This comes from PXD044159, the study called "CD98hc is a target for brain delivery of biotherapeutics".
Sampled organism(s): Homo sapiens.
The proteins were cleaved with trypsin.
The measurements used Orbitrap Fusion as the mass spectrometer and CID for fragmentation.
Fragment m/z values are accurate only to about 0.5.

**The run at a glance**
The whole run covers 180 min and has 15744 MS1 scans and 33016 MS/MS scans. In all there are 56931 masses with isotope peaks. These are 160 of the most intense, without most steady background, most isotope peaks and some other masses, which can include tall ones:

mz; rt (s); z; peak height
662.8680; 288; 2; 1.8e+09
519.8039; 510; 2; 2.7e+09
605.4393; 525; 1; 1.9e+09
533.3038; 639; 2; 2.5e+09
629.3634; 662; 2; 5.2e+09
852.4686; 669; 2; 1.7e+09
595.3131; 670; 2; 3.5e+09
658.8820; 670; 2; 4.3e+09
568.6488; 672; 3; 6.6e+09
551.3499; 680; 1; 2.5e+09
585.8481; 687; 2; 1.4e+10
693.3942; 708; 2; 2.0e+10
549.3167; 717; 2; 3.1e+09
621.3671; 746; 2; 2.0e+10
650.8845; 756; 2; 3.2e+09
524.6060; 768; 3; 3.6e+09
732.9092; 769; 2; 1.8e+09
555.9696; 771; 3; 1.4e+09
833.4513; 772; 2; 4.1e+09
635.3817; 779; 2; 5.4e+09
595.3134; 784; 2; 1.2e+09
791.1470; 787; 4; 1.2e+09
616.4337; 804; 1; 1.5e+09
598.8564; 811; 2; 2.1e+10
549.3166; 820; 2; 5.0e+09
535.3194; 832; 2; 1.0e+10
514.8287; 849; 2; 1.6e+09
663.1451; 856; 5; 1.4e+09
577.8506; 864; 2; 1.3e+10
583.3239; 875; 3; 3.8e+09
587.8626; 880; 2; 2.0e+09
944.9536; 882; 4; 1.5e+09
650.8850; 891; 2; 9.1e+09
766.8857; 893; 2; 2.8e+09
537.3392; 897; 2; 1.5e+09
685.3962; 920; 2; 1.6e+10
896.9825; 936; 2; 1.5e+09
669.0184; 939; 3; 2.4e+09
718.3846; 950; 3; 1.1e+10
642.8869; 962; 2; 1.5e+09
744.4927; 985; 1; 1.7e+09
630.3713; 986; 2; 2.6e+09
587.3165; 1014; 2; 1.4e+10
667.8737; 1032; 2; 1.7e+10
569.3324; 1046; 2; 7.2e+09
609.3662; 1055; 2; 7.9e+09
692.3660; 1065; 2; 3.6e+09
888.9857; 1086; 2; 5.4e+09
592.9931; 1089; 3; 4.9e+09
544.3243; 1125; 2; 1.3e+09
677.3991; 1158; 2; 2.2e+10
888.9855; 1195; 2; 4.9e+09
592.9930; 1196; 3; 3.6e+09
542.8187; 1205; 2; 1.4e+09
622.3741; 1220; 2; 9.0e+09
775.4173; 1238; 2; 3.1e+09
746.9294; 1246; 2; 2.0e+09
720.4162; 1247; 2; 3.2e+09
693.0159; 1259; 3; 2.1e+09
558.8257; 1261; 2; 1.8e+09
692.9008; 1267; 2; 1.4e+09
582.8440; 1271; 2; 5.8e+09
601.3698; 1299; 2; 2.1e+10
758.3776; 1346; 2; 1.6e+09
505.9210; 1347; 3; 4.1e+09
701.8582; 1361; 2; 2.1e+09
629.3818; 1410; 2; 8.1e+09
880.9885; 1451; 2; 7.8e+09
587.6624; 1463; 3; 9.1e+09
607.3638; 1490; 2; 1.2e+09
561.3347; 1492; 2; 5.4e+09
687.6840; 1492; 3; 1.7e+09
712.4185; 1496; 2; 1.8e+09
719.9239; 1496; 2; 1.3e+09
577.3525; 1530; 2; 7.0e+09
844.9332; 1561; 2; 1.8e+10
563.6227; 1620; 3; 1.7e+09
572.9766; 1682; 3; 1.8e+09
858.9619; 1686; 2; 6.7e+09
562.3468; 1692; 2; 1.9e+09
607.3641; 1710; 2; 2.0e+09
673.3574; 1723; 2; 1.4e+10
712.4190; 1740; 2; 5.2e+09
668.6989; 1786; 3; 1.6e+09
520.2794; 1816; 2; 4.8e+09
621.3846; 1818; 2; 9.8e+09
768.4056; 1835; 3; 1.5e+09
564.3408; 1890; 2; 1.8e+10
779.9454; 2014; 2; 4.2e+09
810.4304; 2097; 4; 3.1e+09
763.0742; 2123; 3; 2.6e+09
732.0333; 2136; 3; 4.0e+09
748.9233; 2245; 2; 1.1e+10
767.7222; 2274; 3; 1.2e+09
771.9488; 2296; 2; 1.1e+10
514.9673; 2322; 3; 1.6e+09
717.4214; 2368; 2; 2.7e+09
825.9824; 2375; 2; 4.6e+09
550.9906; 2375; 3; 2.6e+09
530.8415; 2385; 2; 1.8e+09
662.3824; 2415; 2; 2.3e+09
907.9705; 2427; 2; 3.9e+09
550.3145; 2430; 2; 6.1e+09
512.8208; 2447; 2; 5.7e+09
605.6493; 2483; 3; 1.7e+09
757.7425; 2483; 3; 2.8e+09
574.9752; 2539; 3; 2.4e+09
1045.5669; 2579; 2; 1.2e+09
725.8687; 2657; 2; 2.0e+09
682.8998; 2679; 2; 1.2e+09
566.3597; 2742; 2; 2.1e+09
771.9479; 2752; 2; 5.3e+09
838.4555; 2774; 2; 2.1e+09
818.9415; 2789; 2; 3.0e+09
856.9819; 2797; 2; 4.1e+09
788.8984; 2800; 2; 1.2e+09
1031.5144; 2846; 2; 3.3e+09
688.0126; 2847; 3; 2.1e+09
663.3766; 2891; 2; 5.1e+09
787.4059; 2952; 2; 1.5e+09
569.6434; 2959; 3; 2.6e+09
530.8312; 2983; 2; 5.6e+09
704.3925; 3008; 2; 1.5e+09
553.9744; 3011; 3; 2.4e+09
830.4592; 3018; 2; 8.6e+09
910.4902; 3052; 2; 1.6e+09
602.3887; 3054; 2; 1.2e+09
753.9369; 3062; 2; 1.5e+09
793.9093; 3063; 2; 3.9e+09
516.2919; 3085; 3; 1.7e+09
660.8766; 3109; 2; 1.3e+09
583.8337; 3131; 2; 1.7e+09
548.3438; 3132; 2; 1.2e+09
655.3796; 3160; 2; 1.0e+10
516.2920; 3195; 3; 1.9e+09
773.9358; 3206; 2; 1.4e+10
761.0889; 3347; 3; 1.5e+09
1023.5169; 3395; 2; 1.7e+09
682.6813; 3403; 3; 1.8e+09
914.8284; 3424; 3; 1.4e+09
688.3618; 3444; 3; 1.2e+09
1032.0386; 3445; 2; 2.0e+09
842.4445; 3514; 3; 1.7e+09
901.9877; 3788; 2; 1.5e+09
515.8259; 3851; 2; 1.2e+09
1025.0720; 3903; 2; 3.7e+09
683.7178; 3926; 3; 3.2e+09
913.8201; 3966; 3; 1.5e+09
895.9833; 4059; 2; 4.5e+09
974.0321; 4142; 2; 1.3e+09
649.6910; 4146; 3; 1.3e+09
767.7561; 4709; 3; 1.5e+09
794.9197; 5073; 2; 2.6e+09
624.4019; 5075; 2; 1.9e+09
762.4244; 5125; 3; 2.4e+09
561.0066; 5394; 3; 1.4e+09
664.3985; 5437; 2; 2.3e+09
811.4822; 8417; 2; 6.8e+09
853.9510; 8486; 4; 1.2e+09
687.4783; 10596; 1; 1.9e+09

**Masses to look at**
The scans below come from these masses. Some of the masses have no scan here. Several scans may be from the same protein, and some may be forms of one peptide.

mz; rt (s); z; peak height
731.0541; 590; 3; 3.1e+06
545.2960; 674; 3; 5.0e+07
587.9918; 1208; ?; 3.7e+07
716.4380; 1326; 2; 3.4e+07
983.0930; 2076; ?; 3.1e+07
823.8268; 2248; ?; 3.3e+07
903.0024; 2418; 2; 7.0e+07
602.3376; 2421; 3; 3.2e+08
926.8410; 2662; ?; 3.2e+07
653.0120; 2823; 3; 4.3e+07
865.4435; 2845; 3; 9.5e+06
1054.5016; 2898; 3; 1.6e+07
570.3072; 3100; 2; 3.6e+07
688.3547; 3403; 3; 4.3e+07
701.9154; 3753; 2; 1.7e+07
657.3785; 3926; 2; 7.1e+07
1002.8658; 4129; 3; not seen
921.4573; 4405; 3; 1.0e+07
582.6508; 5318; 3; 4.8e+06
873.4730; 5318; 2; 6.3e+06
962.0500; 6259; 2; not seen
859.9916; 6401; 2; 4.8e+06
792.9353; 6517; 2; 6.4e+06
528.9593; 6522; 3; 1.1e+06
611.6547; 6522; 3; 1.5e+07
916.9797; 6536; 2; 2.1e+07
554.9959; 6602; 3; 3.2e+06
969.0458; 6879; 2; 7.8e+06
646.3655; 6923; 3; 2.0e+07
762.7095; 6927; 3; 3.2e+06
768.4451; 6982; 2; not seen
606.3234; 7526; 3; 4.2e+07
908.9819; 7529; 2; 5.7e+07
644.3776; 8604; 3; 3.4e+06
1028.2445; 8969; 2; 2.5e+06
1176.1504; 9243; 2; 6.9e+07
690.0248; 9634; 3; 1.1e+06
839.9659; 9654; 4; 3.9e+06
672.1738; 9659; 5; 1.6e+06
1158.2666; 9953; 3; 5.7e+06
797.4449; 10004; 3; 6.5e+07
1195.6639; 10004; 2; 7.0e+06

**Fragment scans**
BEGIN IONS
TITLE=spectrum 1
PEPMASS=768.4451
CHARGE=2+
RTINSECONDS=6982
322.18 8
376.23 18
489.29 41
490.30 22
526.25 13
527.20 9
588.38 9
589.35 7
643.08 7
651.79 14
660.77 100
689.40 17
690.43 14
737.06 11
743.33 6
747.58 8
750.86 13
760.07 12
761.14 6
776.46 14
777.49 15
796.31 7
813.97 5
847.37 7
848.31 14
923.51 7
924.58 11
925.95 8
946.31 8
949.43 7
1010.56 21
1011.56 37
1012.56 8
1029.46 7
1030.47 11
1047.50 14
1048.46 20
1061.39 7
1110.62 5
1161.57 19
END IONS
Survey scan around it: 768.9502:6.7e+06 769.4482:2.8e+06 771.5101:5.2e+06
Call: SEPLVSFSTVLK[TMT6plex]
Estimated confidence: 99%
Peak annotations: 660.77: y10^2, 489.29: y2, 1010.56: y7, 376.23: y1, 689.40: y4, 776.46: y5, 1047.50: b10, 526.25: b5, 588.38: y3, 923.51: y6, 1029.46: b10-H2O, 847.37: b8, 743.33: b7-NH3

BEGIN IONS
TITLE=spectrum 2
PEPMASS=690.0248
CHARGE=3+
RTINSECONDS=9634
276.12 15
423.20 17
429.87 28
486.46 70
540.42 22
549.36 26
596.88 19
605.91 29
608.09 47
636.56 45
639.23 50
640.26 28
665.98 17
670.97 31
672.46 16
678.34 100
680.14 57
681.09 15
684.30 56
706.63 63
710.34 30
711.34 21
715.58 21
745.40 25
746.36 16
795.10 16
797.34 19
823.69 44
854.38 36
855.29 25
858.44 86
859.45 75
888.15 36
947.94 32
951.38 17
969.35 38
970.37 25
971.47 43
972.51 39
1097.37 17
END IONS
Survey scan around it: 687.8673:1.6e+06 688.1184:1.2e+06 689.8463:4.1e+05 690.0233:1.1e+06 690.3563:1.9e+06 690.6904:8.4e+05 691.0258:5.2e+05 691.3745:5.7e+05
Call: [TMT6plex]-LTDWILQDGSADTFTR
Estimated confidence: 99%
Peak annotations: 858.44: b5, 680.14: b10^2, 684.30: p-H2O^3, 639.23: y5, 608.09: b8^2, 636.56: b9^2, 823.69: b13^2, 971.47: b6, 969.35: y9, 854.38: y8, 888.15: b14-H2O^2, 947.94: b15^2, 670.97: b10-H2O^2, 710.34: y6, 605.91: y11^2, 429.87: b5^2, 549.36: y10^2, 855.29: y8+i, 970.37: y9+i, 745.40: b4, 540.42: y10-H2O^2, 715.58: b11^2, 797.34: y7, 596.88: y11-H2O^2, 951.38: y9-H2O, 1097.37: y10, 423.20: y3, 276.12: y2

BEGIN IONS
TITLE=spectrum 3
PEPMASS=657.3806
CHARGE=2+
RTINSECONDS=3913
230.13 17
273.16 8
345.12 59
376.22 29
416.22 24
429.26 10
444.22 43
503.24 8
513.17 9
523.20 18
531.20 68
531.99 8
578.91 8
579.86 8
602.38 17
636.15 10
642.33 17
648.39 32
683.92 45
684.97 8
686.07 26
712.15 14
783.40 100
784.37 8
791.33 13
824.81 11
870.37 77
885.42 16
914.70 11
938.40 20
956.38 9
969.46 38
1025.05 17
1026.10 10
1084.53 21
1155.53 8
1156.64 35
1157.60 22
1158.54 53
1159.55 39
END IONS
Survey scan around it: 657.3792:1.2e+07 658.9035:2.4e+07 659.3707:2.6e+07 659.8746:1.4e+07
Call: [TMT6plex]-DVSPYFK[TMT6plex]
Estimated confidence: 99%
Peak annotations: 783.40: y4, 870.37: y5, 531.20: b3, 345.12: b1, 444.22: b2, 969.46: y6, 648.39: p-H2O^2, 376.22: y1, 416.22: a2, 938.40: b6, 523.20: y2, 791.33: b5, 513.17: b3-H2O, 503.24: a3, 784.37: y4+i

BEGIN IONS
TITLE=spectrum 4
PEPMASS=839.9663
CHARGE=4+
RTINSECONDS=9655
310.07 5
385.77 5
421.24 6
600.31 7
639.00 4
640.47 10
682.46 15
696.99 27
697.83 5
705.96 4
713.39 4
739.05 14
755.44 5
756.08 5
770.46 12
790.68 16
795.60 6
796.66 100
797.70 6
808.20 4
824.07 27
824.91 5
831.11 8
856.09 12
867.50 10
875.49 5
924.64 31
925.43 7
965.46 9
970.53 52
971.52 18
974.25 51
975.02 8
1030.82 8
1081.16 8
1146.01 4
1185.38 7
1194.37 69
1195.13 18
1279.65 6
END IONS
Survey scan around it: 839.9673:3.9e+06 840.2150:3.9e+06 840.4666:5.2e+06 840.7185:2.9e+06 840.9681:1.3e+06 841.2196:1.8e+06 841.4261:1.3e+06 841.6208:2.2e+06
Call: [TMT6plex]-AGLELGAEPETIVNSGLISPEGLAIDHIRR
Estimated confidence: 99%
Peak annotations: 796.66: y22^3, 1194.37: y22^2, 970.53: b8, 974.25: y18^2, 924.64: y17^2, 824.07: y15^2, 971.52: b8+i, 790.68: y22-H2O^3, 682.46: y12^2, 739.05: y13^2, 770.46: b6, 856.09: b15^2, 867.50: y16^2, 965.46: y18-H2O^2 or y18-NH3^2, 1030.82: y19^2, 600.31: b4, 795.60: y14^2, 1279.65: b11-H2O, 875.49: b16-H2O^2, 713.39: b5, 639.00: y11^2

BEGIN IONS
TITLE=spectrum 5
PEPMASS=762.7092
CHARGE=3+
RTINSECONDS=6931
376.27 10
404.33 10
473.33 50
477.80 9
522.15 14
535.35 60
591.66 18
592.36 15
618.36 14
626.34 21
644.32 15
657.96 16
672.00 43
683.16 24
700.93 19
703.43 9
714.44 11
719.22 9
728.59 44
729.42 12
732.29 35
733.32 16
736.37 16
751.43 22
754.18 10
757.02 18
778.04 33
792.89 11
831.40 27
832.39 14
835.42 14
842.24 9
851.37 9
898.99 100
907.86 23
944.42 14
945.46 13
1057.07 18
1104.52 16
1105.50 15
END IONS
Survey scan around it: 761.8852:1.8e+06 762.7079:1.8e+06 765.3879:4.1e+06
Call: [TMT6plex]-GYGHYFDLC[Carbamidomethyl]LVNSNLER
Estimated confidence: 99%
Peak annotations: 535.35: b7^2, 728.59: b10^2, 672.00: b9^2, 732.29: y6, 778.04: b11^2, 831.40: y7, 626.34: b4-H2O, 591.66: b8^2, 757.02: p-H2O^3, 1104.52: y9, 733.32: y6+i, 657.96: y11-H2O^2, 644.32: b4, 618.36: y5, 944.42: y8, 832.39: y7+i, 404.33: b5^2, 477.80: b6^2

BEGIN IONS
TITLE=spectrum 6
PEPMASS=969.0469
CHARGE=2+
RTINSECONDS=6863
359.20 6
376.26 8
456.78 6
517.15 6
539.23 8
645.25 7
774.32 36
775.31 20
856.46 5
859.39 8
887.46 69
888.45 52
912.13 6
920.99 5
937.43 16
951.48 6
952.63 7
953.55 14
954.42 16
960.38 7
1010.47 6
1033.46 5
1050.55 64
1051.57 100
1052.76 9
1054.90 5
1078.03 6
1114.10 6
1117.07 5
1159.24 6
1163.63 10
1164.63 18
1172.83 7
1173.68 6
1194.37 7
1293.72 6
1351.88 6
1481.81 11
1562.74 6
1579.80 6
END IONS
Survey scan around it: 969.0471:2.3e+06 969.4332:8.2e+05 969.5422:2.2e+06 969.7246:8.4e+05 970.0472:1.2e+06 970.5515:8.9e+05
Call: [TMT6plex]-EASQELPPGFLYK[TMT6plex]
Estimated confidence: 99%
Peak annotations: 887.46: b6, 1050.55: y7, 774.32: b5, 775.31: b5+i, 953.55: y6, 1163.63: y8, 859.39: a6, 539.23: y2, 376.26: y1, 645.25: b4, 517.15: b3, 1033.46: y7-NH3, 856.46: y5

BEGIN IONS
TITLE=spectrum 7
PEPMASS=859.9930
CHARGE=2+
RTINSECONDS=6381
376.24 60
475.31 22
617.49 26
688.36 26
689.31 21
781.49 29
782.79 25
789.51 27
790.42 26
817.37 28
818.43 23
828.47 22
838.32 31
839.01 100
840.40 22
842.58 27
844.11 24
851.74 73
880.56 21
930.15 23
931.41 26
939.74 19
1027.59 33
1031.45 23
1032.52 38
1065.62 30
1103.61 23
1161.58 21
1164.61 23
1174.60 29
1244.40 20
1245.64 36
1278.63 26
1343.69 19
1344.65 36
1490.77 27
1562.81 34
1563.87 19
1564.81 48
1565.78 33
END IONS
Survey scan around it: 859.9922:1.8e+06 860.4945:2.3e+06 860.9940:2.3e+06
Call: [TMT6plex]-PTMEEITAAAVK[TMT6plex]
Estimated confidence: 99%
Peak annotations: 376.24: y1, 817.37: b5, 789.51: y6, 617.49: y4, 688.36: b4 or y5, 1031.45: b7, 475.31: y2, 1343.69: b11

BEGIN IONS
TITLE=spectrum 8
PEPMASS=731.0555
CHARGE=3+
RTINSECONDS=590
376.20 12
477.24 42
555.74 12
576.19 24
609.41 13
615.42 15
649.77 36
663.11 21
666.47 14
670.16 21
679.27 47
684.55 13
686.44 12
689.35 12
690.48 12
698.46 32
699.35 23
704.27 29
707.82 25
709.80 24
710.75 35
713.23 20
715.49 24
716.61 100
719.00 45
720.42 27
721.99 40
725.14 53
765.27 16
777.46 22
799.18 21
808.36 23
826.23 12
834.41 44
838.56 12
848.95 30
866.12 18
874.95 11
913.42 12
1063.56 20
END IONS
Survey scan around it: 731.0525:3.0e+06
Call: [TMT6plex]-GR[Deamidated]ASSHSSQTQGGGSVTK[TMT6plex]
Estimated confidence: 85%
Peak annotations: 725.14: p-H2O^3, 679.27: b11^2, 834.41: y7, 477.24: y2, 848.95: b16-H2O^2, 720.42: y5, 707.82: b12^2, 576.19: y3, 808.36: b15^2 or b6-H2O, 777.46: y6, 1063.56: y9, 765.27: b14^2, 615.42: b10^2, 376.20: y1, 689.35: b5, 555.74: b9-H2O^2, 826.23: b6, 913.42: b7

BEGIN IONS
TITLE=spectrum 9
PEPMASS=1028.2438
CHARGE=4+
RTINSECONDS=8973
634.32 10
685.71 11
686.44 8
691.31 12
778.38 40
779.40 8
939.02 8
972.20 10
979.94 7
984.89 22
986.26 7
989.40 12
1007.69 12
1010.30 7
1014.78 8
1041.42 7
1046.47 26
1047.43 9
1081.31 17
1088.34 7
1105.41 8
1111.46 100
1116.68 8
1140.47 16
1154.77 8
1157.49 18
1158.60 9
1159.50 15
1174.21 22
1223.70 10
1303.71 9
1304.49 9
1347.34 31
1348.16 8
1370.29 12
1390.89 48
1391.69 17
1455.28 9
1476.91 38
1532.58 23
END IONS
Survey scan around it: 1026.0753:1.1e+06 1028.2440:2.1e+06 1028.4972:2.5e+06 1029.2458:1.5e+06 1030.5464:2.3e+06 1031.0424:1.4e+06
Call: [TMT6plex]-YGLAGSPGGGPGESSC[Carbamidomethyl]VDAFALC[Carbamidomethyl]DALGRPAAAGVGSGEWR selected as M+1
Estimated confidence: 90%
Peak annotations: 1111.46: y34^3, 1390.89: y27^2, 778.38: b6, 1476.91: b28^2, 1347.34: y26^2, 1046.47: b10, 1532.58: y30^2, 1174.21: y23^2, 1157.49: y12, 1081.31: y21^2, 1140.47: b22^2 or y12-NH3, 1370.29: b26^2, 1007.69: y20^2, 691.31: b5 or y6, 989.40: y10, 685.71: y14^2, 972.20: y19^2, 634.32: b4, 1223.70: y24^2, 1047.43: b10+i, 1158.60: y12+i, 1303.71: y25^2, 1455.28: y28^2, 1116.68: y22^2, 779.40: b6+i

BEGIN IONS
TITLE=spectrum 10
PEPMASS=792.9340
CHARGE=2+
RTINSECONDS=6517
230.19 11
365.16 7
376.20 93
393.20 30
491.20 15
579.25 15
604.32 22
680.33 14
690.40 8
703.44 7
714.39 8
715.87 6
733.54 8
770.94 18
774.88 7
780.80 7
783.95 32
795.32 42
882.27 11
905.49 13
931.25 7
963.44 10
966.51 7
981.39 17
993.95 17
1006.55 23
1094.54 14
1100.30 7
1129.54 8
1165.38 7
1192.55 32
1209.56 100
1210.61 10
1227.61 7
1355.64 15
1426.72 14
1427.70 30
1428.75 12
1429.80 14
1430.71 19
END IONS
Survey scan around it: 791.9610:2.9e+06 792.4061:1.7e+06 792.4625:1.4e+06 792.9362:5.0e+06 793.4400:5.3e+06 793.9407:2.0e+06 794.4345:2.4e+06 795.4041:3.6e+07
Call: [TMT6plex]-YWTDSVLDK[TMT6plex]
Estimated confidence: 99%
Peak annotations: 1209.56: b8, 376.20: y1, 795.32: b4, 1192.55: y8, 783.95: p-H2O^2, 393.20: b1, 1006.55: y7, 604.32: y3, 981.39: b6, 579.25: b2, 491.20: y2, 1094.54: b7, 680.33: b3, 905.49: y6, 882.27: b5, 1210.61: b8+i, 963.44: b6-H2O, 365.16: a1, 703.44: y4

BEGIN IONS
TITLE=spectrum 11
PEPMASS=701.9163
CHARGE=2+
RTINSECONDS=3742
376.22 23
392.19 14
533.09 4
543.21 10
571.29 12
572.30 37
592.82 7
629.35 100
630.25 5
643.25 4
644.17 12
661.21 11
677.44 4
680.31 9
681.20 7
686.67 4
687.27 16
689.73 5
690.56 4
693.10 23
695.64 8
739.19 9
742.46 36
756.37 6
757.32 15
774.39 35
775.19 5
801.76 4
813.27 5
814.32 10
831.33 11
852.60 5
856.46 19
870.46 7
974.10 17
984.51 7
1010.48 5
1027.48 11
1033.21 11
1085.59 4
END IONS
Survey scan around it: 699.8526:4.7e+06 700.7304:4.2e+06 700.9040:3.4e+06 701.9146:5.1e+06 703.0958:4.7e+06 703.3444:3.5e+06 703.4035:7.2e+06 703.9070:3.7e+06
Call: FAVTNQIGPVK[TMT6plex]
Estimated confidence: 99%
Peak annotations: 629.35: y4, 572.30: y3, 742.46: y5, 774.39: b7, 693.10: p-H2O^2, 376.22: y1, 757.32: b7-NH3, 644.17: b6-NH3, 1027.48: b10, 831.33: b8, 661.21: b6, 543.21: y8^2, 814.32: b8-NH3, 592.82: y9^2, 870.46: y6, 984.51: y7, 756.37: b7-H2O, 1010.48: b10-NH3, 630.25: y4+i, 775.19: b7+i, 813.27: b8-H2O, 643.25: b6-H2O, 1085.59: y8, 533.09: b5

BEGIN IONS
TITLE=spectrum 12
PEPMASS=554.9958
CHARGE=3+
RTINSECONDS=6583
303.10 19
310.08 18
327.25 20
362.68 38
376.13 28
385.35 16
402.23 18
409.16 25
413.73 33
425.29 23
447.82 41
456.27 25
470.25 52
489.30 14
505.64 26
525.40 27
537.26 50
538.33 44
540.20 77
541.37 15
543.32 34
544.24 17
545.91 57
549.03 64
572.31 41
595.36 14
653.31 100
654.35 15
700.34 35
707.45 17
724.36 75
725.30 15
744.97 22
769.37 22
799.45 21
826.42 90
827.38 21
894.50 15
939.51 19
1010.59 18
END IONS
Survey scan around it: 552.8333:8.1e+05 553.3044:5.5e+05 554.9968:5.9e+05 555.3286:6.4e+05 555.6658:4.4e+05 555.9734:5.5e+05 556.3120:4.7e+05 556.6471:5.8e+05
Call: [TMT6plex]-LISPEGLAIDHIR
Estimated confidence: 99%
Peak annotations: 653.31: y5, 826.42: b6, 540.20: y4, 724.36: y6, 549.03: p-H2O^3, 470.25: b7^2, 447.82: y8^2, 362.68: y6^2, 543.32: b3, 413.73: b6^2, 525.40: b3-H2O, 505.64: b8^2, 456.27: b2, 425.29: y3, 744.97: b12^2, 769.37: b5, 827.38: b6+i, 327.25: y5^2, 939.51: b7, 1010.59: b8, 385.35: b5^2, 654.35: y5+i, 894.50: y8, 725.30: y6+i, 541.37: y4+i, 595.36: y11-H2O^2

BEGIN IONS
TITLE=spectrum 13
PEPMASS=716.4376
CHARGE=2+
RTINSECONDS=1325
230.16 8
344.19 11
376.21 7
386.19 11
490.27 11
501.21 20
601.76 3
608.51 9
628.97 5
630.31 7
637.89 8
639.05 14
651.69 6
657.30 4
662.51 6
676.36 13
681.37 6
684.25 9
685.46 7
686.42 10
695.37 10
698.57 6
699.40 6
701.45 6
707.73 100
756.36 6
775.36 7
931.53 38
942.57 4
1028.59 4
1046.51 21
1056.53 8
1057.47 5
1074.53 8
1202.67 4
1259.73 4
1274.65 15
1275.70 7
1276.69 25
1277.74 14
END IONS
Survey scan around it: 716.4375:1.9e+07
Call: [TMT6plex]-RDGVVSVNK[TMT6plex]
Estimated confidence: 99%
Peak annotations: 707.73: p-H2O^2, 931.53: y7, 1046.51: y8, 501.21: b2, 676.36: y4, 490.27: y2, 386.19: b1, 1056.53: b8, 376.21: y1, 775.36: y5, 756.36: b5, 1057.47: b8+i, 657.30: b4, 942.57: b7

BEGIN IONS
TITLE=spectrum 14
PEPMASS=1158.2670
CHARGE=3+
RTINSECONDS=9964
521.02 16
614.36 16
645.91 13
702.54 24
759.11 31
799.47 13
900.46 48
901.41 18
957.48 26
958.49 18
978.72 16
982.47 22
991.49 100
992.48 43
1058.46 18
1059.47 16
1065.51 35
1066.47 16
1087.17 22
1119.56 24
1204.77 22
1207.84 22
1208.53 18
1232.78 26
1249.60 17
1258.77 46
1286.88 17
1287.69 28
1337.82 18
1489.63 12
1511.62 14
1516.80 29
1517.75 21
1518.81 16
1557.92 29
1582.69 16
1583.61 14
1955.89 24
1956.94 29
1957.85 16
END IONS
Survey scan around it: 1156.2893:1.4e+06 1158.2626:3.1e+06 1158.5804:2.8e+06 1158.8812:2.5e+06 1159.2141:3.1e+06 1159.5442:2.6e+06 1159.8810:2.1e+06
Call: [TMT6plex]-MQHLNPDPQLIPEQITTDITPEC[Carbamidomethyl]LVSPR selected as M+1
Estimated confidence: 65%
Peak annotations: 1065.51: b7, 759.11: b11^2, 1516.80: b11, 1956.94: y17+i, 957.48: y8, 702.54: b10^2, 1955.89: y17, 1207.84: b19^2, 1517.75: b11+i, 1058.46: y9, 958.49: y8+i, 1249.60: b20-NH3^2 or b20-H2O^2, 1066.47: b7+i, 978.72: y17^2, 645.91: b9^2

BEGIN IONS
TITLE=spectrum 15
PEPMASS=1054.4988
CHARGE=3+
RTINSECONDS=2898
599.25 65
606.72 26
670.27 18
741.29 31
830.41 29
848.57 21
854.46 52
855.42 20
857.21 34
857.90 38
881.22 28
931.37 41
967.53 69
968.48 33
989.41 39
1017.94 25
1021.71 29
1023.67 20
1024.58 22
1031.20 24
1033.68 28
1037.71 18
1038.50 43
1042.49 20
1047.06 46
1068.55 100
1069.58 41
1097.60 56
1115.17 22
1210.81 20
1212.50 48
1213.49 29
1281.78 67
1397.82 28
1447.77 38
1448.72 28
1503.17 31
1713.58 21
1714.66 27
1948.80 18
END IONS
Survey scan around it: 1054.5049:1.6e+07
Call: [TMT6plex]-HTC[Carbamidomethyl]ILITPPANPC[Carbamidomethyl]EDGSHTC[Carbamidomethyl]APAGQAR selected as M+1
Estimated confidence: 75%
Peak annotations: 1068.55: b7 or y10, 967.53: b6, 1281.78: b21^2, 599.25: y6, 1097.60: y21^2, 854.46: b5, 1212.50: y12, 1047.06: y20^2 or b17^2, 931.37: y9, 1447.77: b11, 857.21: y16^2, 968.48: b6+i, 741.29: b4, 830.41: y8, 1213.49: y12+i, 1448.72: b11+i, 1397.82: y26^2, 1714.66: y16+i, 606.72: y12^2, 1713.58: y16, 855.42: b5+i, 1210.81: y23^2, 1948.80: b15, 670.27: y7

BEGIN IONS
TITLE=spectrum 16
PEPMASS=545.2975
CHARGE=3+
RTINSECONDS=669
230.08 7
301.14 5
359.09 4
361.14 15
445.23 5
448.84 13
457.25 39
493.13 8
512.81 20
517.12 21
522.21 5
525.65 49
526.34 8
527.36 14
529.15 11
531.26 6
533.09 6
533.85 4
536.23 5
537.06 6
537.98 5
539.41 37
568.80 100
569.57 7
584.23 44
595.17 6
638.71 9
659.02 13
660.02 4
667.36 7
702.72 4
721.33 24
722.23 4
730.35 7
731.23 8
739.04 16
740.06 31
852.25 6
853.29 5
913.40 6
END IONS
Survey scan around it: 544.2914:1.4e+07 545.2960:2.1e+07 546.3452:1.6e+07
Call: [TMT6plex]-AGPEHPAMVRPSR
Estimated confidence: 99%
Peak annotations: 525.65: y9^2, 584.23: b4, 457.25: y8^2, 539.41: p-H2O^3, 721.33: b5, 517.12: y9-H2O^2 or y9-NH3^2, 361.14: b5^2, 638.71: b10^2 or y11^2, 730.35: b12^2, 667.36: y12^2, 913.40: y8, 301.14: b1, 722.23: b5+i, 359.09: y3

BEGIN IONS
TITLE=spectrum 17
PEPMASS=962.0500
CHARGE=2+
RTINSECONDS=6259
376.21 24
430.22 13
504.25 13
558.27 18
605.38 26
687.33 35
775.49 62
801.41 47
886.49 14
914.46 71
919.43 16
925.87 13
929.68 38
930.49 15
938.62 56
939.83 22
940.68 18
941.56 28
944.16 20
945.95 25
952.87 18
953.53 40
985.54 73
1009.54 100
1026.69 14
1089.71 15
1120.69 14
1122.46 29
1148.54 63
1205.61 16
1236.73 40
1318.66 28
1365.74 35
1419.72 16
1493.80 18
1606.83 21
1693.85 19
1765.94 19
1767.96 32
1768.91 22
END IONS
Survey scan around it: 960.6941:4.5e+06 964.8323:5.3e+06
Call: [TMT6plex]-SLQENIAYGLTQK[TMT6plex]
Estimated confidence: 99%
Peak annotations: 1009.54: y7, 985.54: b7, 914.46: b6, 1148.54: b8, 775.49: y5, 938.62: y6, 801.41: b5, 1236.73: y9, 1365.74: y10, 687.33: b4, 1318.66: b10, 605.38: y3, 376.21: y1, 1606.83: y12, 952.87: p-H2O^2, 558.27: b3, 1493.80: y11, 1205.61: b9, 1419.72: b11, 886.49: a6, 504.25: y2, 430.22: b2

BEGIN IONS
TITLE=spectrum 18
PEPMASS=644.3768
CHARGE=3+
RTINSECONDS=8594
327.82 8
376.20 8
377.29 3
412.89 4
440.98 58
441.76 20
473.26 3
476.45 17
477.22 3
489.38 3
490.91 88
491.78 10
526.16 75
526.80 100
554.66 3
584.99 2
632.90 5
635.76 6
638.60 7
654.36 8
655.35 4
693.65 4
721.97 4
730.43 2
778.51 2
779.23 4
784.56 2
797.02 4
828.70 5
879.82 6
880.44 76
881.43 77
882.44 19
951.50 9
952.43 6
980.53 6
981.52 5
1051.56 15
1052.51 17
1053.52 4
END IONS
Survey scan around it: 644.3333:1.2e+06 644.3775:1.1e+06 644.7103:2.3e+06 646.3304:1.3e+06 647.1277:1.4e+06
Call: [TMT6plex]-LPELAAGVAPEPPLATR
Estimated confidence: 90%
Peak annotations: 526.80: b9^2, 490.91: b8^2, 881.43: b7, 880.44: y8, 440.98: y8^2, 882.44: b7+i, 476.45: y9^2, 1051.56: b9, 951.50: y9, 327.82: y6^2, 654.36: y6, 952.43: y9+i, 980.53: b8, 655.35: y6+i

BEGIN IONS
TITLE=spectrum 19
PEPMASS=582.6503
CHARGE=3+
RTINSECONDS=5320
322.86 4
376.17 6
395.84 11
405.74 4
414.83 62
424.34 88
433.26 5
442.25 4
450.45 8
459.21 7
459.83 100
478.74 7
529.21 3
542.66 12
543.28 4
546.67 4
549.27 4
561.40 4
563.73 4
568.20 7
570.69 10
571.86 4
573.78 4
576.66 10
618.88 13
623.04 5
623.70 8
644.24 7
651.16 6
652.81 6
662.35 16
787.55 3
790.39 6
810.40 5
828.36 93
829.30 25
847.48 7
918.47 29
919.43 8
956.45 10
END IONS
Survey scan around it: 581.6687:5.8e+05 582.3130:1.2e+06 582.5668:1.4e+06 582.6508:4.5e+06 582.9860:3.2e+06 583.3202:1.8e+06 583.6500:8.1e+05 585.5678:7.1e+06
Call: [TMT6plex]-AFTIQGAPSDSGPLR
Estimated confidence: 99%
Peak annotations: 459.83: b7^2, 828.36: y8, 424.34: b6^2 or y4-H2O, 414.83: y8^2, 918.47: b7, 829.30: y8+i, 662.35: b4, 542.66: y11^2 or b9-H2O^2, 395.84: b5^2, 956.45: y10, 576.66: p-H2O^3, 919.43: b7+i, 644.24: y6, 847.48: b6, 478.74: y10^2, 652.81: b11^2, 790.39: b5, 810.40: y8-H2O, 549.27: b3, 442.25: y4, 529.21: y5

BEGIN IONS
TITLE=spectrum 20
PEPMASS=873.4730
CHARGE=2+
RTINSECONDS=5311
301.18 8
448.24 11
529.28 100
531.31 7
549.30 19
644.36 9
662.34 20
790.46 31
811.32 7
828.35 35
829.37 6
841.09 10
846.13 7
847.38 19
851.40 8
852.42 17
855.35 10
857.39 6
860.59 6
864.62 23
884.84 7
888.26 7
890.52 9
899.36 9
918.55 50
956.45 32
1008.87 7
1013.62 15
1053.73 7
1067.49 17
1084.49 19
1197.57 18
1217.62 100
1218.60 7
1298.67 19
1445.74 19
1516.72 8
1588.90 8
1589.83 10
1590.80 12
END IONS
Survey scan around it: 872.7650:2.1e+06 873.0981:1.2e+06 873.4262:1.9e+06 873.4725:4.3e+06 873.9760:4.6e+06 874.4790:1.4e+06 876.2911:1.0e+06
Same neutral mass as scan 19, in a different charge state and at about the same time. Recurring here: scan 19's b3, b4, b5, b6, b7, y5, y8 and y10.
Call: [TMT6plex]-AFTIQGAPSDSGPLR
Estimated confidence: 99%
Peak annotations: 529.28: y5, 1217.62: b10, 918.55: b7, 828.35: y8, 956.45: y10, 790.46: b5, 864.62: p-H2O^2, 662.34: b4, 1084.49: y11, 1445.74: y14, 549.30: b3, 847.38: b6, 1298.67: y13, 1197.57: y12, 1067.49: y11-NH3, 448.24: b2, 644.36: b4-H2O or y6, 899.36: y9, 890.52: a7, 301.18: b1, 811.32: y8-NH3, 1218.60: b10+i, 531.31: b3-H2O

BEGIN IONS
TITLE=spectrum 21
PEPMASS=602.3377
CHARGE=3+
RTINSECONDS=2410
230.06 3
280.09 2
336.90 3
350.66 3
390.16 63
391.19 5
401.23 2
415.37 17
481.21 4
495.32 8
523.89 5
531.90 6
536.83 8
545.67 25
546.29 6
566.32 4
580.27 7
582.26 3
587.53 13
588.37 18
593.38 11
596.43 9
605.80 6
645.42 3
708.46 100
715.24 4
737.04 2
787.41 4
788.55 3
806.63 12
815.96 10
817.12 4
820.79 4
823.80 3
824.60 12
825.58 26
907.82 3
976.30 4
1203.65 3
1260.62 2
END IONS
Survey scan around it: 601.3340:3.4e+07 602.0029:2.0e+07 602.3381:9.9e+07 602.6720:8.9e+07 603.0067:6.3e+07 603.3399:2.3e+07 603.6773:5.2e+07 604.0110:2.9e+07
Call: [TMT6plex]-K[TMT6plex]LEC[Carbamidomethyl]TLPDGTGR
Estimated confidence: 99%
Peak annotations: 708.46: b8^2, 390.16: y4, 545.67: b5^2, 415.37: b3^2, 587.53: b1, 593.38: b6-H2O^2, 815.96: b11^2, 596.43: p-H2O^3, 536.83: b5-H2O^2, 495.32: b4^2, 391.19: y4+i, 787.41: b10^2, 976.30: y9, 715.24: y7, 350.66: b2^2, 1203.65: b6, 737.04: b9^2

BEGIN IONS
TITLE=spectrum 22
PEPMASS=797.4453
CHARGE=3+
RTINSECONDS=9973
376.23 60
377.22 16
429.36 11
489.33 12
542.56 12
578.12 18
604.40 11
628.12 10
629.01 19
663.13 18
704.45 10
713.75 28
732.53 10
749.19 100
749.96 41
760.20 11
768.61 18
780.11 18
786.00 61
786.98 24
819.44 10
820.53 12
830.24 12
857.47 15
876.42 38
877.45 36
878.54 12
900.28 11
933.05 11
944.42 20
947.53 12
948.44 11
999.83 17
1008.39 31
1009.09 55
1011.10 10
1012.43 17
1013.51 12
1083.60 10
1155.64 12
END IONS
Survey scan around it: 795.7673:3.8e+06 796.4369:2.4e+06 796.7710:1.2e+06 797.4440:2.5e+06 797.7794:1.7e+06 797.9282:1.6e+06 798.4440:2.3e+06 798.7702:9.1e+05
Call: [TMT6plex]-DELQALLAATSTAGSQDIK[TMT6plex]
Estimated confidence: 99%
Peak annotations: 749.19: b13-H2O^2, 376.23: y1, 876.42: y6, 1008.39: b18^2, 1012.43: b7, 377.22: y1+i, 489.33: y2, 1013.51: b7+i, 947.53: y7, 604.40: y3, 1083.60: b8, 819.44: y5

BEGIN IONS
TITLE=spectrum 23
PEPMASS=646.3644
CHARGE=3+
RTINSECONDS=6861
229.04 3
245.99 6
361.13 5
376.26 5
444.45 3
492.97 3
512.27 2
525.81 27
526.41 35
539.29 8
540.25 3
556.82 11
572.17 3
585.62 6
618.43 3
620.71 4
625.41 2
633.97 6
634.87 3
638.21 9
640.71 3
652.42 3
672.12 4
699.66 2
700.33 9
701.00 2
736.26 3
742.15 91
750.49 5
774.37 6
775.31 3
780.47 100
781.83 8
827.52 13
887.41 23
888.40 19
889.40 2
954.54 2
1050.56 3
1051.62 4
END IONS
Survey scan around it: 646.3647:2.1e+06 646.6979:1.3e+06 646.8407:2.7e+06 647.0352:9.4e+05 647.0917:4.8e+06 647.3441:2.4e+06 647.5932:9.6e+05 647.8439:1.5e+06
The same neutral mass as scan 6, in a different charge state and at about the same time. The peaks in common include scan 6's b5, b6, y1, y2 and y7.
Call: [TMT6plex]-EASQELPPGFLYK[TMT6plex]
Estimated confidence: 90%
Peak annotations: 525.81: y7^2, 887.41: b6, 638.21: y9-H2O^2 or y9-NH3^2, 700.33: b11^2, 539.29: y2, 774.37: b5, 376.26: y1, 652.42: y3, 444.45: b6^2, 492.97: b7^2, 540.25: y2+i, 1050.56: y7, 775.31: b5+i

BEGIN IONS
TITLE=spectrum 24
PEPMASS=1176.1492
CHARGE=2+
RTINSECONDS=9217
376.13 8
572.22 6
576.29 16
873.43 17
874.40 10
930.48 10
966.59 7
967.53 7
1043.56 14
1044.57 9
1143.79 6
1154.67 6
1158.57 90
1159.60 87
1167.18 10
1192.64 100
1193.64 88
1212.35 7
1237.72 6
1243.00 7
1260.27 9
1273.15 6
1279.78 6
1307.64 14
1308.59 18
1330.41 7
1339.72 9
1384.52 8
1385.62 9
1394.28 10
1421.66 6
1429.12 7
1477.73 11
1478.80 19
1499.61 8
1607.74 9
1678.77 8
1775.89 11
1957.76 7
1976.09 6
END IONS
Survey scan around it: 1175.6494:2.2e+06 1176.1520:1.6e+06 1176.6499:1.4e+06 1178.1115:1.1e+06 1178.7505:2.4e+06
Call: [TMT6plex]-ITQTAEGLDPEN[Deamidated]YLSIK[TMT6plex]
Estimated confidence: 70%
Peak annotations: 1158.57: b9, 1193.64: y8, 1478.80: y11, 1308.59: y9, 873.43: b6, 576.29: y3, 1043.56: b8, 1775.89: b14, 1167.18: p-H2O^2, 930.48: b7, 874.40: b6+i, 1607.74: y12, 1385.62: b11+i, 1044.57: b8+i, 1678.77: y13, 1384.52: b11, 376.13: y1, 1499.61: b12, 967.53: y6, 1237.72: b10-H2O, 1421.66: y10, 572.22: b3, 1976.09: b16

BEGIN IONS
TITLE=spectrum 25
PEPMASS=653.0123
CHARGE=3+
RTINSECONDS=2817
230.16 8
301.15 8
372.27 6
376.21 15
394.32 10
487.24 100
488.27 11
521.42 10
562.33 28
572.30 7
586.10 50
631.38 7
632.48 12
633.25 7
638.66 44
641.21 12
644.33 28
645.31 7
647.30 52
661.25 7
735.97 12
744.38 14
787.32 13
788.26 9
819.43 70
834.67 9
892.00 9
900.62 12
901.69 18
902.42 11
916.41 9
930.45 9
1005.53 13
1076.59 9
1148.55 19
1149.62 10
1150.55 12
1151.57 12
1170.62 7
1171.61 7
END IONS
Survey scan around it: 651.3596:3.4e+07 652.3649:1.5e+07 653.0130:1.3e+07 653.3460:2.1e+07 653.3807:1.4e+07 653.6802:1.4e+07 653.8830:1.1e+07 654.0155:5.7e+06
Call: [TMT6plex]-WRENLLEHYGGTPR
Estimated confidence: 90%
Peak annotations: 487.24: y5, 647.30: p-H2O^3, 586.10: b7^2, 787.32: y7, 900.62: a5, 735.97: b9^2, 488.27: y5+i, 521.42: b6^2, 394.32: y7^2, 916.41: y8, 834.67: b12-H2O^2, 892.00: b13^2, 1170.62: b7, 572.30: b2, 1171.61: b7+i

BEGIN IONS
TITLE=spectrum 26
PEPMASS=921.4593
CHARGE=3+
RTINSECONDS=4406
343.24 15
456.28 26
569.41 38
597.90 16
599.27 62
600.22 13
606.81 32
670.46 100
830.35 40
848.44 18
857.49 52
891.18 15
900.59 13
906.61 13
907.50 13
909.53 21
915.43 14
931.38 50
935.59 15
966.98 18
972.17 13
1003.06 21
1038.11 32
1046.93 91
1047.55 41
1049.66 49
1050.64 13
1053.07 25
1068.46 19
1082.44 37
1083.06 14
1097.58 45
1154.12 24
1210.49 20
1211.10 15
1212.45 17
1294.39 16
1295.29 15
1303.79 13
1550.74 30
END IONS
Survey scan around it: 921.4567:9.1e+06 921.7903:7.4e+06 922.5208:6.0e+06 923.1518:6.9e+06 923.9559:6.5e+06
Call: [TMT6plex]-ILITPPANPC[Carbamidomethyl]EDGSHTC[Carbamidomethyl]APAGQAR
Estimated confidence: 99%
Peak annotations: 670.46: b4, 1046.93: y20^2 or b17^2, 599.27: y6, 857.49: y16^2, 931.38: y9, 1049.66: b8, 1097.58: y21^2, 830.35: y8, 569.41: b3, 1082.44: b18^2, 606.81: y12^2, 1038.11: b17-H2O^2 or y20-H2O^2, 1550.74: b12, 456.28: b2, 1154.12: y22^2, 1210.49: y23^2, 1068.46: y10, 966.98: b16^2, 1212.45: y12, 597.90: y12-H2O^2, 1294.39: b23^2, 343.24: b1, 935.59: b7, 915.43: p-H2O^3, 1050.64: b8+i, 600.22: y6+i

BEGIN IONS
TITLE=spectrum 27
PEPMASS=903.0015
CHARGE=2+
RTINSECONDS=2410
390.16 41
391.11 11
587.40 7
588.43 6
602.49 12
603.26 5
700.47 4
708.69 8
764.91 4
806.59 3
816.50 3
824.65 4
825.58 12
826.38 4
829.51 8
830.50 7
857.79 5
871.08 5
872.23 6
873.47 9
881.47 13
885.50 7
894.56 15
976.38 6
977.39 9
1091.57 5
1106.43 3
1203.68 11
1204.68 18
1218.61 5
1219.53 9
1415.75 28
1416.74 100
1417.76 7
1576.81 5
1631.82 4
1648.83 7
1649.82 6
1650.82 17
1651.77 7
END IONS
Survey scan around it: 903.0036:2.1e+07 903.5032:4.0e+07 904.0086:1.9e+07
Same neutral mass as scan 21, at another charge and at about the same time. The peaks in common include that scan's b1, b6, b8^2, y4 and y9.
Call: [TMT6plex]-K[TMT6plex]LEC[Carbamidomethyl]TLPDGTGR
Estimated confidence: 99%
Peak annotations: 390.16: y4, 1415.75: b8, 602.49: b6^2, 1203.68: b6, 391.11: y4+i, 708.69: b8^2, 829.51: b3, 587.40: b1, 976.38: y9, 1218.61: y11, 700.47: b2, 816.50: y8

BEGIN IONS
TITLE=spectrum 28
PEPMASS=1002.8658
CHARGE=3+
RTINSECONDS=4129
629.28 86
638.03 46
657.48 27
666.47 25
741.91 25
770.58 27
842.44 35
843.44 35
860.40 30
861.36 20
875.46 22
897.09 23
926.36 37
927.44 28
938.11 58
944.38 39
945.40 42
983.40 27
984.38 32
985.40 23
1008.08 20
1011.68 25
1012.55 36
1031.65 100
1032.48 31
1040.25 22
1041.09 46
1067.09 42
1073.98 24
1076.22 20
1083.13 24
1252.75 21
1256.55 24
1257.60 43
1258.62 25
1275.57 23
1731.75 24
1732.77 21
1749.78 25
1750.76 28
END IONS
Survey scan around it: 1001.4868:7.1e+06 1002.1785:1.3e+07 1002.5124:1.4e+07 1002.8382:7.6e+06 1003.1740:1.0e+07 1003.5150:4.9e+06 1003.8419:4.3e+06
Call: [TMT6plex]-RISQLFRGSGTGTTGSSGAGGPGTPGGAQR selected as M+2
Estimated confidence: 50%
Peak annotations: 629.28: y15^2, 938.11: y23^2, 638.03: b9^2, 944.38: b29^3, 657.48: y16^2, 666.47: b10^2, 1083.13: b21^2, 1256.55: y15, 1073.98: b21-H2O^2, 875.46: b15^2

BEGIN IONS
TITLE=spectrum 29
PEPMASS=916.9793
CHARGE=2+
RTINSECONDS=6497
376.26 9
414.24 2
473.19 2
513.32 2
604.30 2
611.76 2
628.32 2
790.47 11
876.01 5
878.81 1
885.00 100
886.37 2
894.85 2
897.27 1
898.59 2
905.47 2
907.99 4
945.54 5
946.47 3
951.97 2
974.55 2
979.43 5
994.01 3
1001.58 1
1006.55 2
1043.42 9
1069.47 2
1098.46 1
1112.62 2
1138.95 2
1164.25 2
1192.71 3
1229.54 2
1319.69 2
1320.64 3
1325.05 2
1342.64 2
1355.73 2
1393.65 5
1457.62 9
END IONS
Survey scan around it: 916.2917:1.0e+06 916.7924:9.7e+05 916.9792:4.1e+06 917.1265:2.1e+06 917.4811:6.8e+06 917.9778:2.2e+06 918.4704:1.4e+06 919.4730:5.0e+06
Compared with scan 10, the neutral mass is about 248.09 Da heavier. The peaks in common include that scan's y1 and y8. Shifted by that mass: scan 10's b4 to 1043.42 (b6 here), b6 to 1229.54 (b8 here), b7 to 1342.64 (b9 here), b8 to 1457.62 (b10 here).
Call: [TMT6plex]-TM[Oxidation]YWTDSVLDK[TMT6plex]
Estimated confidence: 99%
Peak annotations: 790.47: y5, 1457.62: b10, 1043.42: b6, 376.26: y1, 907.99: p-H2O^2, 1192.71: y8, 1342.64: b9, 1229.54: b8

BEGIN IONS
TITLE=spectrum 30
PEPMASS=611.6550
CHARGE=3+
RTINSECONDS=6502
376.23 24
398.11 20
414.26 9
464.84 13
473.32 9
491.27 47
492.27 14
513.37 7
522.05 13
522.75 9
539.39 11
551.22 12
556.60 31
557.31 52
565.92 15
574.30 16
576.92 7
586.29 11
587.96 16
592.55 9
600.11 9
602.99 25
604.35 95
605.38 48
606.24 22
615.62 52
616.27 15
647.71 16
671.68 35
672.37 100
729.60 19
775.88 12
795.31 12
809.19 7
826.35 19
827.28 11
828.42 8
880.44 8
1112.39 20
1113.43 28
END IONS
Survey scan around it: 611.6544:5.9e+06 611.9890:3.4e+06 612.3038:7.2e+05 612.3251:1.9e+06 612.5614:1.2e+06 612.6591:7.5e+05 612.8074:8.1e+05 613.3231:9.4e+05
Compared with scan 10, this peptide measures about 248.09 Da heavier. The peaks in common include that scan's y1, y2 and y3.
Call: [TMT6plex]-TM[Oxidation]YWTDSVLDK[TMT6plex]
Estimated confidence: 90%
Peak annotations: 604.35: y3, 615.62: b8^2, 605.38: y3+i, 491.27: y2, 671.68: b9^2, 556.60: b7-H2O^2, 376.23: y1, 1112.39: b7-H2O, 729.60: b10^2, 587.96: y8-H2O^2, 565.92: b7^2, 492.27: y2+i, 464.84: b5^2, 586.29: y3-H2O, 473.32: y2-H2O, 809.19: b4-H2O, 513.37: b6-H2O^2

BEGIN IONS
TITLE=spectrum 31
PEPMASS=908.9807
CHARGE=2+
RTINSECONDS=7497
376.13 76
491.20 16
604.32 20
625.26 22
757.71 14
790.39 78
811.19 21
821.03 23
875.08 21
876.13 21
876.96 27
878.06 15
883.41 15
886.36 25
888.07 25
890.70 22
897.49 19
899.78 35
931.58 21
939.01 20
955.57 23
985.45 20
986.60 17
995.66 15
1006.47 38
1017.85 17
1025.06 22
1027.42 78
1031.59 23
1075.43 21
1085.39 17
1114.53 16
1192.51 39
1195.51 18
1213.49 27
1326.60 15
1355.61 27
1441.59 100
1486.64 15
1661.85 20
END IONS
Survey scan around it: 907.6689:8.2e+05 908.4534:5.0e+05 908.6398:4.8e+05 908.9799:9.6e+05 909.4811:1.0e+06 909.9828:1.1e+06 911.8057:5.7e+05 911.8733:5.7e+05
Compared with scan 30, this peptide measures about 16.00 Da lighter. The peaks in common include scan 30's y1, y2 and y3.
Call: [TMT6plex]-TMYWTDSVLDK[TMT6plex]
Estimated confidence: 99%
Peak annotations: 1441.59: b10, 1027.42: b6, 790.39: y5, 376.13: y1, 1192.51: y8, 1006.47: y7, 899.78: p-H2O^2, 1213.49: b8, 1355.61: y9, 625.26: b3, 811.19: b4, 604.32: y3, 1195.51: b8-H2O, 1114.53: b7, 491.20: y2, 1486.64: y10, 1326.60: b9

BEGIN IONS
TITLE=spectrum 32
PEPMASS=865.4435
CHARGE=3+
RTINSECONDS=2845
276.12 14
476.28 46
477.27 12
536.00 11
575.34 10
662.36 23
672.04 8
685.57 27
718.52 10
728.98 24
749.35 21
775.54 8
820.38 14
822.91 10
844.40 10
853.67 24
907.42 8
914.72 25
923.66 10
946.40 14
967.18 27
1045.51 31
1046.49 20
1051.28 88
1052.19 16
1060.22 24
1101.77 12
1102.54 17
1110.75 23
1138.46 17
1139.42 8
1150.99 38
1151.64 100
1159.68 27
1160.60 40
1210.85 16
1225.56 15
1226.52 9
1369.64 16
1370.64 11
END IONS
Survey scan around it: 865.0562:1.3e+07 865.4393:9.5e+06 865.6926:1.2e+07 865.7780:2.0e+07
Call: [TMT6plex]-ASASGSGAQVGGPISSGSSASSVTVTR
Estimated confidence: 99%
Peak annotations: 1051.28: b23-H2O^2 or y11, 476.28: y4, 1150.99: b25-H2O^2, 1045.51: b10, 1159.68: b12, 685.57: b14^2, 967.18: b21^2, 728.98: b15^2, 1060.22: b23^2, 1110.75: b24^2, 662.36: y6, 749.35: y7, 1046.49: b10+i, 1138.46: y12, 1102.54: b11, 1210.85: b26^2, 1369.64: b14, 1225.56: y13, 276.12: y2, 946.40: b9, 820.38: y8, 1101.77: b24-H2O^2, 477.27: y4+i, 1370.64: b14+i, 923.66: b20^2, 718.52: y15^2, 844.40: b18^2, 575.34: y5, 1226.52: y13+i, 1139.42: y12+i, 907.42: y9, 775.54: y17^2

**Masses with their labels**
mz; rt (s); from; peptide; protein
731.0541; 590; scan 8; [TMT6plex]-GR[Deamidated]ASSHSSQTQGGGSVTK[TMT6plex]; LMNA
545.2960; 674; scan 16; [TMT6plex]-AGPEHPAMVRPSR; RASIP1
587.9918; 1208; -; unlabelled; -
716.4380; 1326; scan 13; [TMT6plex]-RDGVVSVNK[TMT6plex]; NID2
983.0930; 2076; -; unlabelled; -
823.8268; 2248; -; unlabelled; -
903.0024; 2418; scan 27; [TMT6plex]-K[TMT6plex]LEC[Carbamidomethyl]TLPDGTGR; NID2
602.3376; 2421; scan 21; [TMT6plex]-K[TMT6plex]LEC[Carbamidomethyl]TLPDGTGR; NID2
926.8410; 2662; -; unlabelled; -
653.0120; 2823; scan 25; [TMT6plex]-WRENLLEHYGGTPR; NID2
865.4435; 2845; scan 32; [TMT6plex]-ASASGSGAQVGGPISSGSSASSVTVTR; LMNA
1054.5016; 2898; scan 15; [TMT6plex]-HTC[Carbamidomethyl]ILITPPANPC[Carbamidomethyl]EDGSHTC[Carbamidomethyl]APAGQAR selected as M+1 (uncertain); NID2, if the peptide is right
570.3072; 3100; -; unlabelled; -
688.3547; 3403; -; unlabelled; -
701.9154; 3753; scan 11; FAVTNQIGPVK[TMT6plex]; NID2
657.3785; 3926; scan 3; [TMT6plex]-DVSPYFK[TMT6plex]; SNTA1 (or a close relative)
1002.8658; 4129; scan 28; [TMT6plex]-RISQLFRGSGTGTTGSSGAGGPGTPGGAQR selected as M+2 (only a guess); RASIP1, if the peptide is right
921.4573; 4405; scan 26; [TMT6plex]-ILITPPANPC[Carbamidomethyl]EDGSHTC[Carbamidomethyl]APAGQAR; NID2
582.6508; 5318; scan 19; [TMT6plex]-AFTIQGAPSDSGPLR; AMPH
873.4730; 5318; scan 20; [TMT6plex]-AFTIQGAPSDSGPLR; AMPH
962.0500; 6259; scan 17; [TMT6plex]-SLQENIAYGLTQK[TMT6plex]; TAP1
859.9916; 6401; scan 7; [TMT6plex]-PTMEEITAAAVK[TMT6plex]; TAP1
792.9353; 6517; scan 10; [TMT6plex]-YWTDSVLDK[TMT6plex]; NID2
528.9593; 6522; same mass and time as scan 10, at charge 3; [TMT6plex]-YWTDSVLDK[TMT6plex]; NID2
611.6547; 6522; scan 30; [TMT6plex]-TM[Oxidation]YWTDSVLDK[TMT6plex]; NID2
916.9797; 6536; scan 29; [TMT6plex]-TM[Oxidation]YWTDSVLDK[TMT6plex]; NID2
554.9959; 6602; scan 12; [TMT6plex]-LISPEGLAIDHIR; NID2
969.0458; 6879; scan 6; [TMT6plex]-EASQELPPGFLYK[TMT6plex]; AMPH
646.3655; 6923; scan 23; [TMT6plex]-EASQELPPGFLYK[TMT6plex]; AMPH
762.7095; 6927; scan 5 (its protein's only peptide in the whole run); [TMT6plex]-GYGHYFDLC[Carbamidomethyl]LVNSNLER; MPP2 (rests on one peptide)
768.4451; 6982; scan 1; SEPLVSFSTVLK[TMT6plex]; NDP
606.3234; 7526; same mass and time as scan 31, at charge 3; [TMT6plex]-TMYWTDSVLDK[TMT6plex]; NID2
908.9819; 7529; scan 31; [TMT6plex]-TMYWTDSVLDK[TMT6plex]; NID2
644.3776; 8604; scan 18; [TMT6plex]-LPELAAGVAPEPPLATR; RASIP1
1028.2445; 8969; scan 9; [TMT6plex]-YGLAGSPGGGPGESSC[Carbamidomethyl]VDAFALC[Carbamidomethyl]DALGRPAAAGVGSGEWR selected as M+1; RASIP1
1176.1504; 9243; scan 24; [TMT6plex]-ITQTAEGLDPEN[Deamidated]YLSIK[TMT6plex] (uncertain); NID2, if the peptide is right
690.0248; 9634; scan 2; [TMT6plex]-LTDWILQDGSADTFTR; TAP1
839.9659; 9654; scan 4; [TMT6plex]-AGLELGAEPETIVNSGLISPEGLAIDHIRR; NID2
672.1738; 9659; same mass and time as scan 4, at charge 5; [TMT6plex]-AGLELGAEPETIVNSGLISPEGLAIDHIRR; NID2
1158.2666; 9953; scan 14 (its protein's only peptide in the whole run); [TMT6plex]-MQHLNPDPQLIPEQITTDITPEC[Carbamidomethyl]LVSPR selected as M+1 (uncertain); FERMT2, if the peptide is right (rests on one peptide)
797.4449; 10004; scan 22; [TMT6plex]-DELQALLAATSTAGSQDIK[TMT6plex]; SNTA1
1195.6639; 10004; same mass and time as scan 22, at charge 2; [TMT6plex]-DELQALLAATSTAGSQDIK[TMT6plex]; SNTA1

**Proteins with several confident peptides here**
- Scans 2, 7 and 17: 3 peptides of Antigen peptide transporter 1 (TAP1, Q03518). These scans cover residues 211-226 and 594-618 of its 748 residues.
- Scans 3 and 22: 2 peptides of Alpha-1-syntrophin (SNTA1, Q13424). These scans cover residues 171-177 and 277-295 of its 505 residues. 1 of the peptides could also come from a close relative.
- Scans 4, 10, 11, 12, 13, 21, 25, 26, 27, 29, 30 and 31: 9 peptides of Nidogen-2 (NID2, Q14112). These scans cover residues 742-752, 843-866, 1022-1035, 1169-1209, 1297-1308 and 1335-1343 of its 1375 residues. Scans 15 and 24 may belong here too.
- Scans 6, 19, 20 and 23: 2 peptides of Amphiphysin (AMPH, P49418). These scans cover residues 242-256 and 614-626 of its 695 residues.
- Scans 8 and 32: 2 peptides of Prelamin-A/C (LMNA, P02545). These scans cover residues 400-417 and 598-624 of its 664 residues.
- Scans 9, 16 and 18: 3 peptides of Ras-interacting protein 1 (RASIP1, Q5U651). These scans cover residues 124-140, 183-222 and 442-454 of its 963 residues. Scan 28 may belong here too.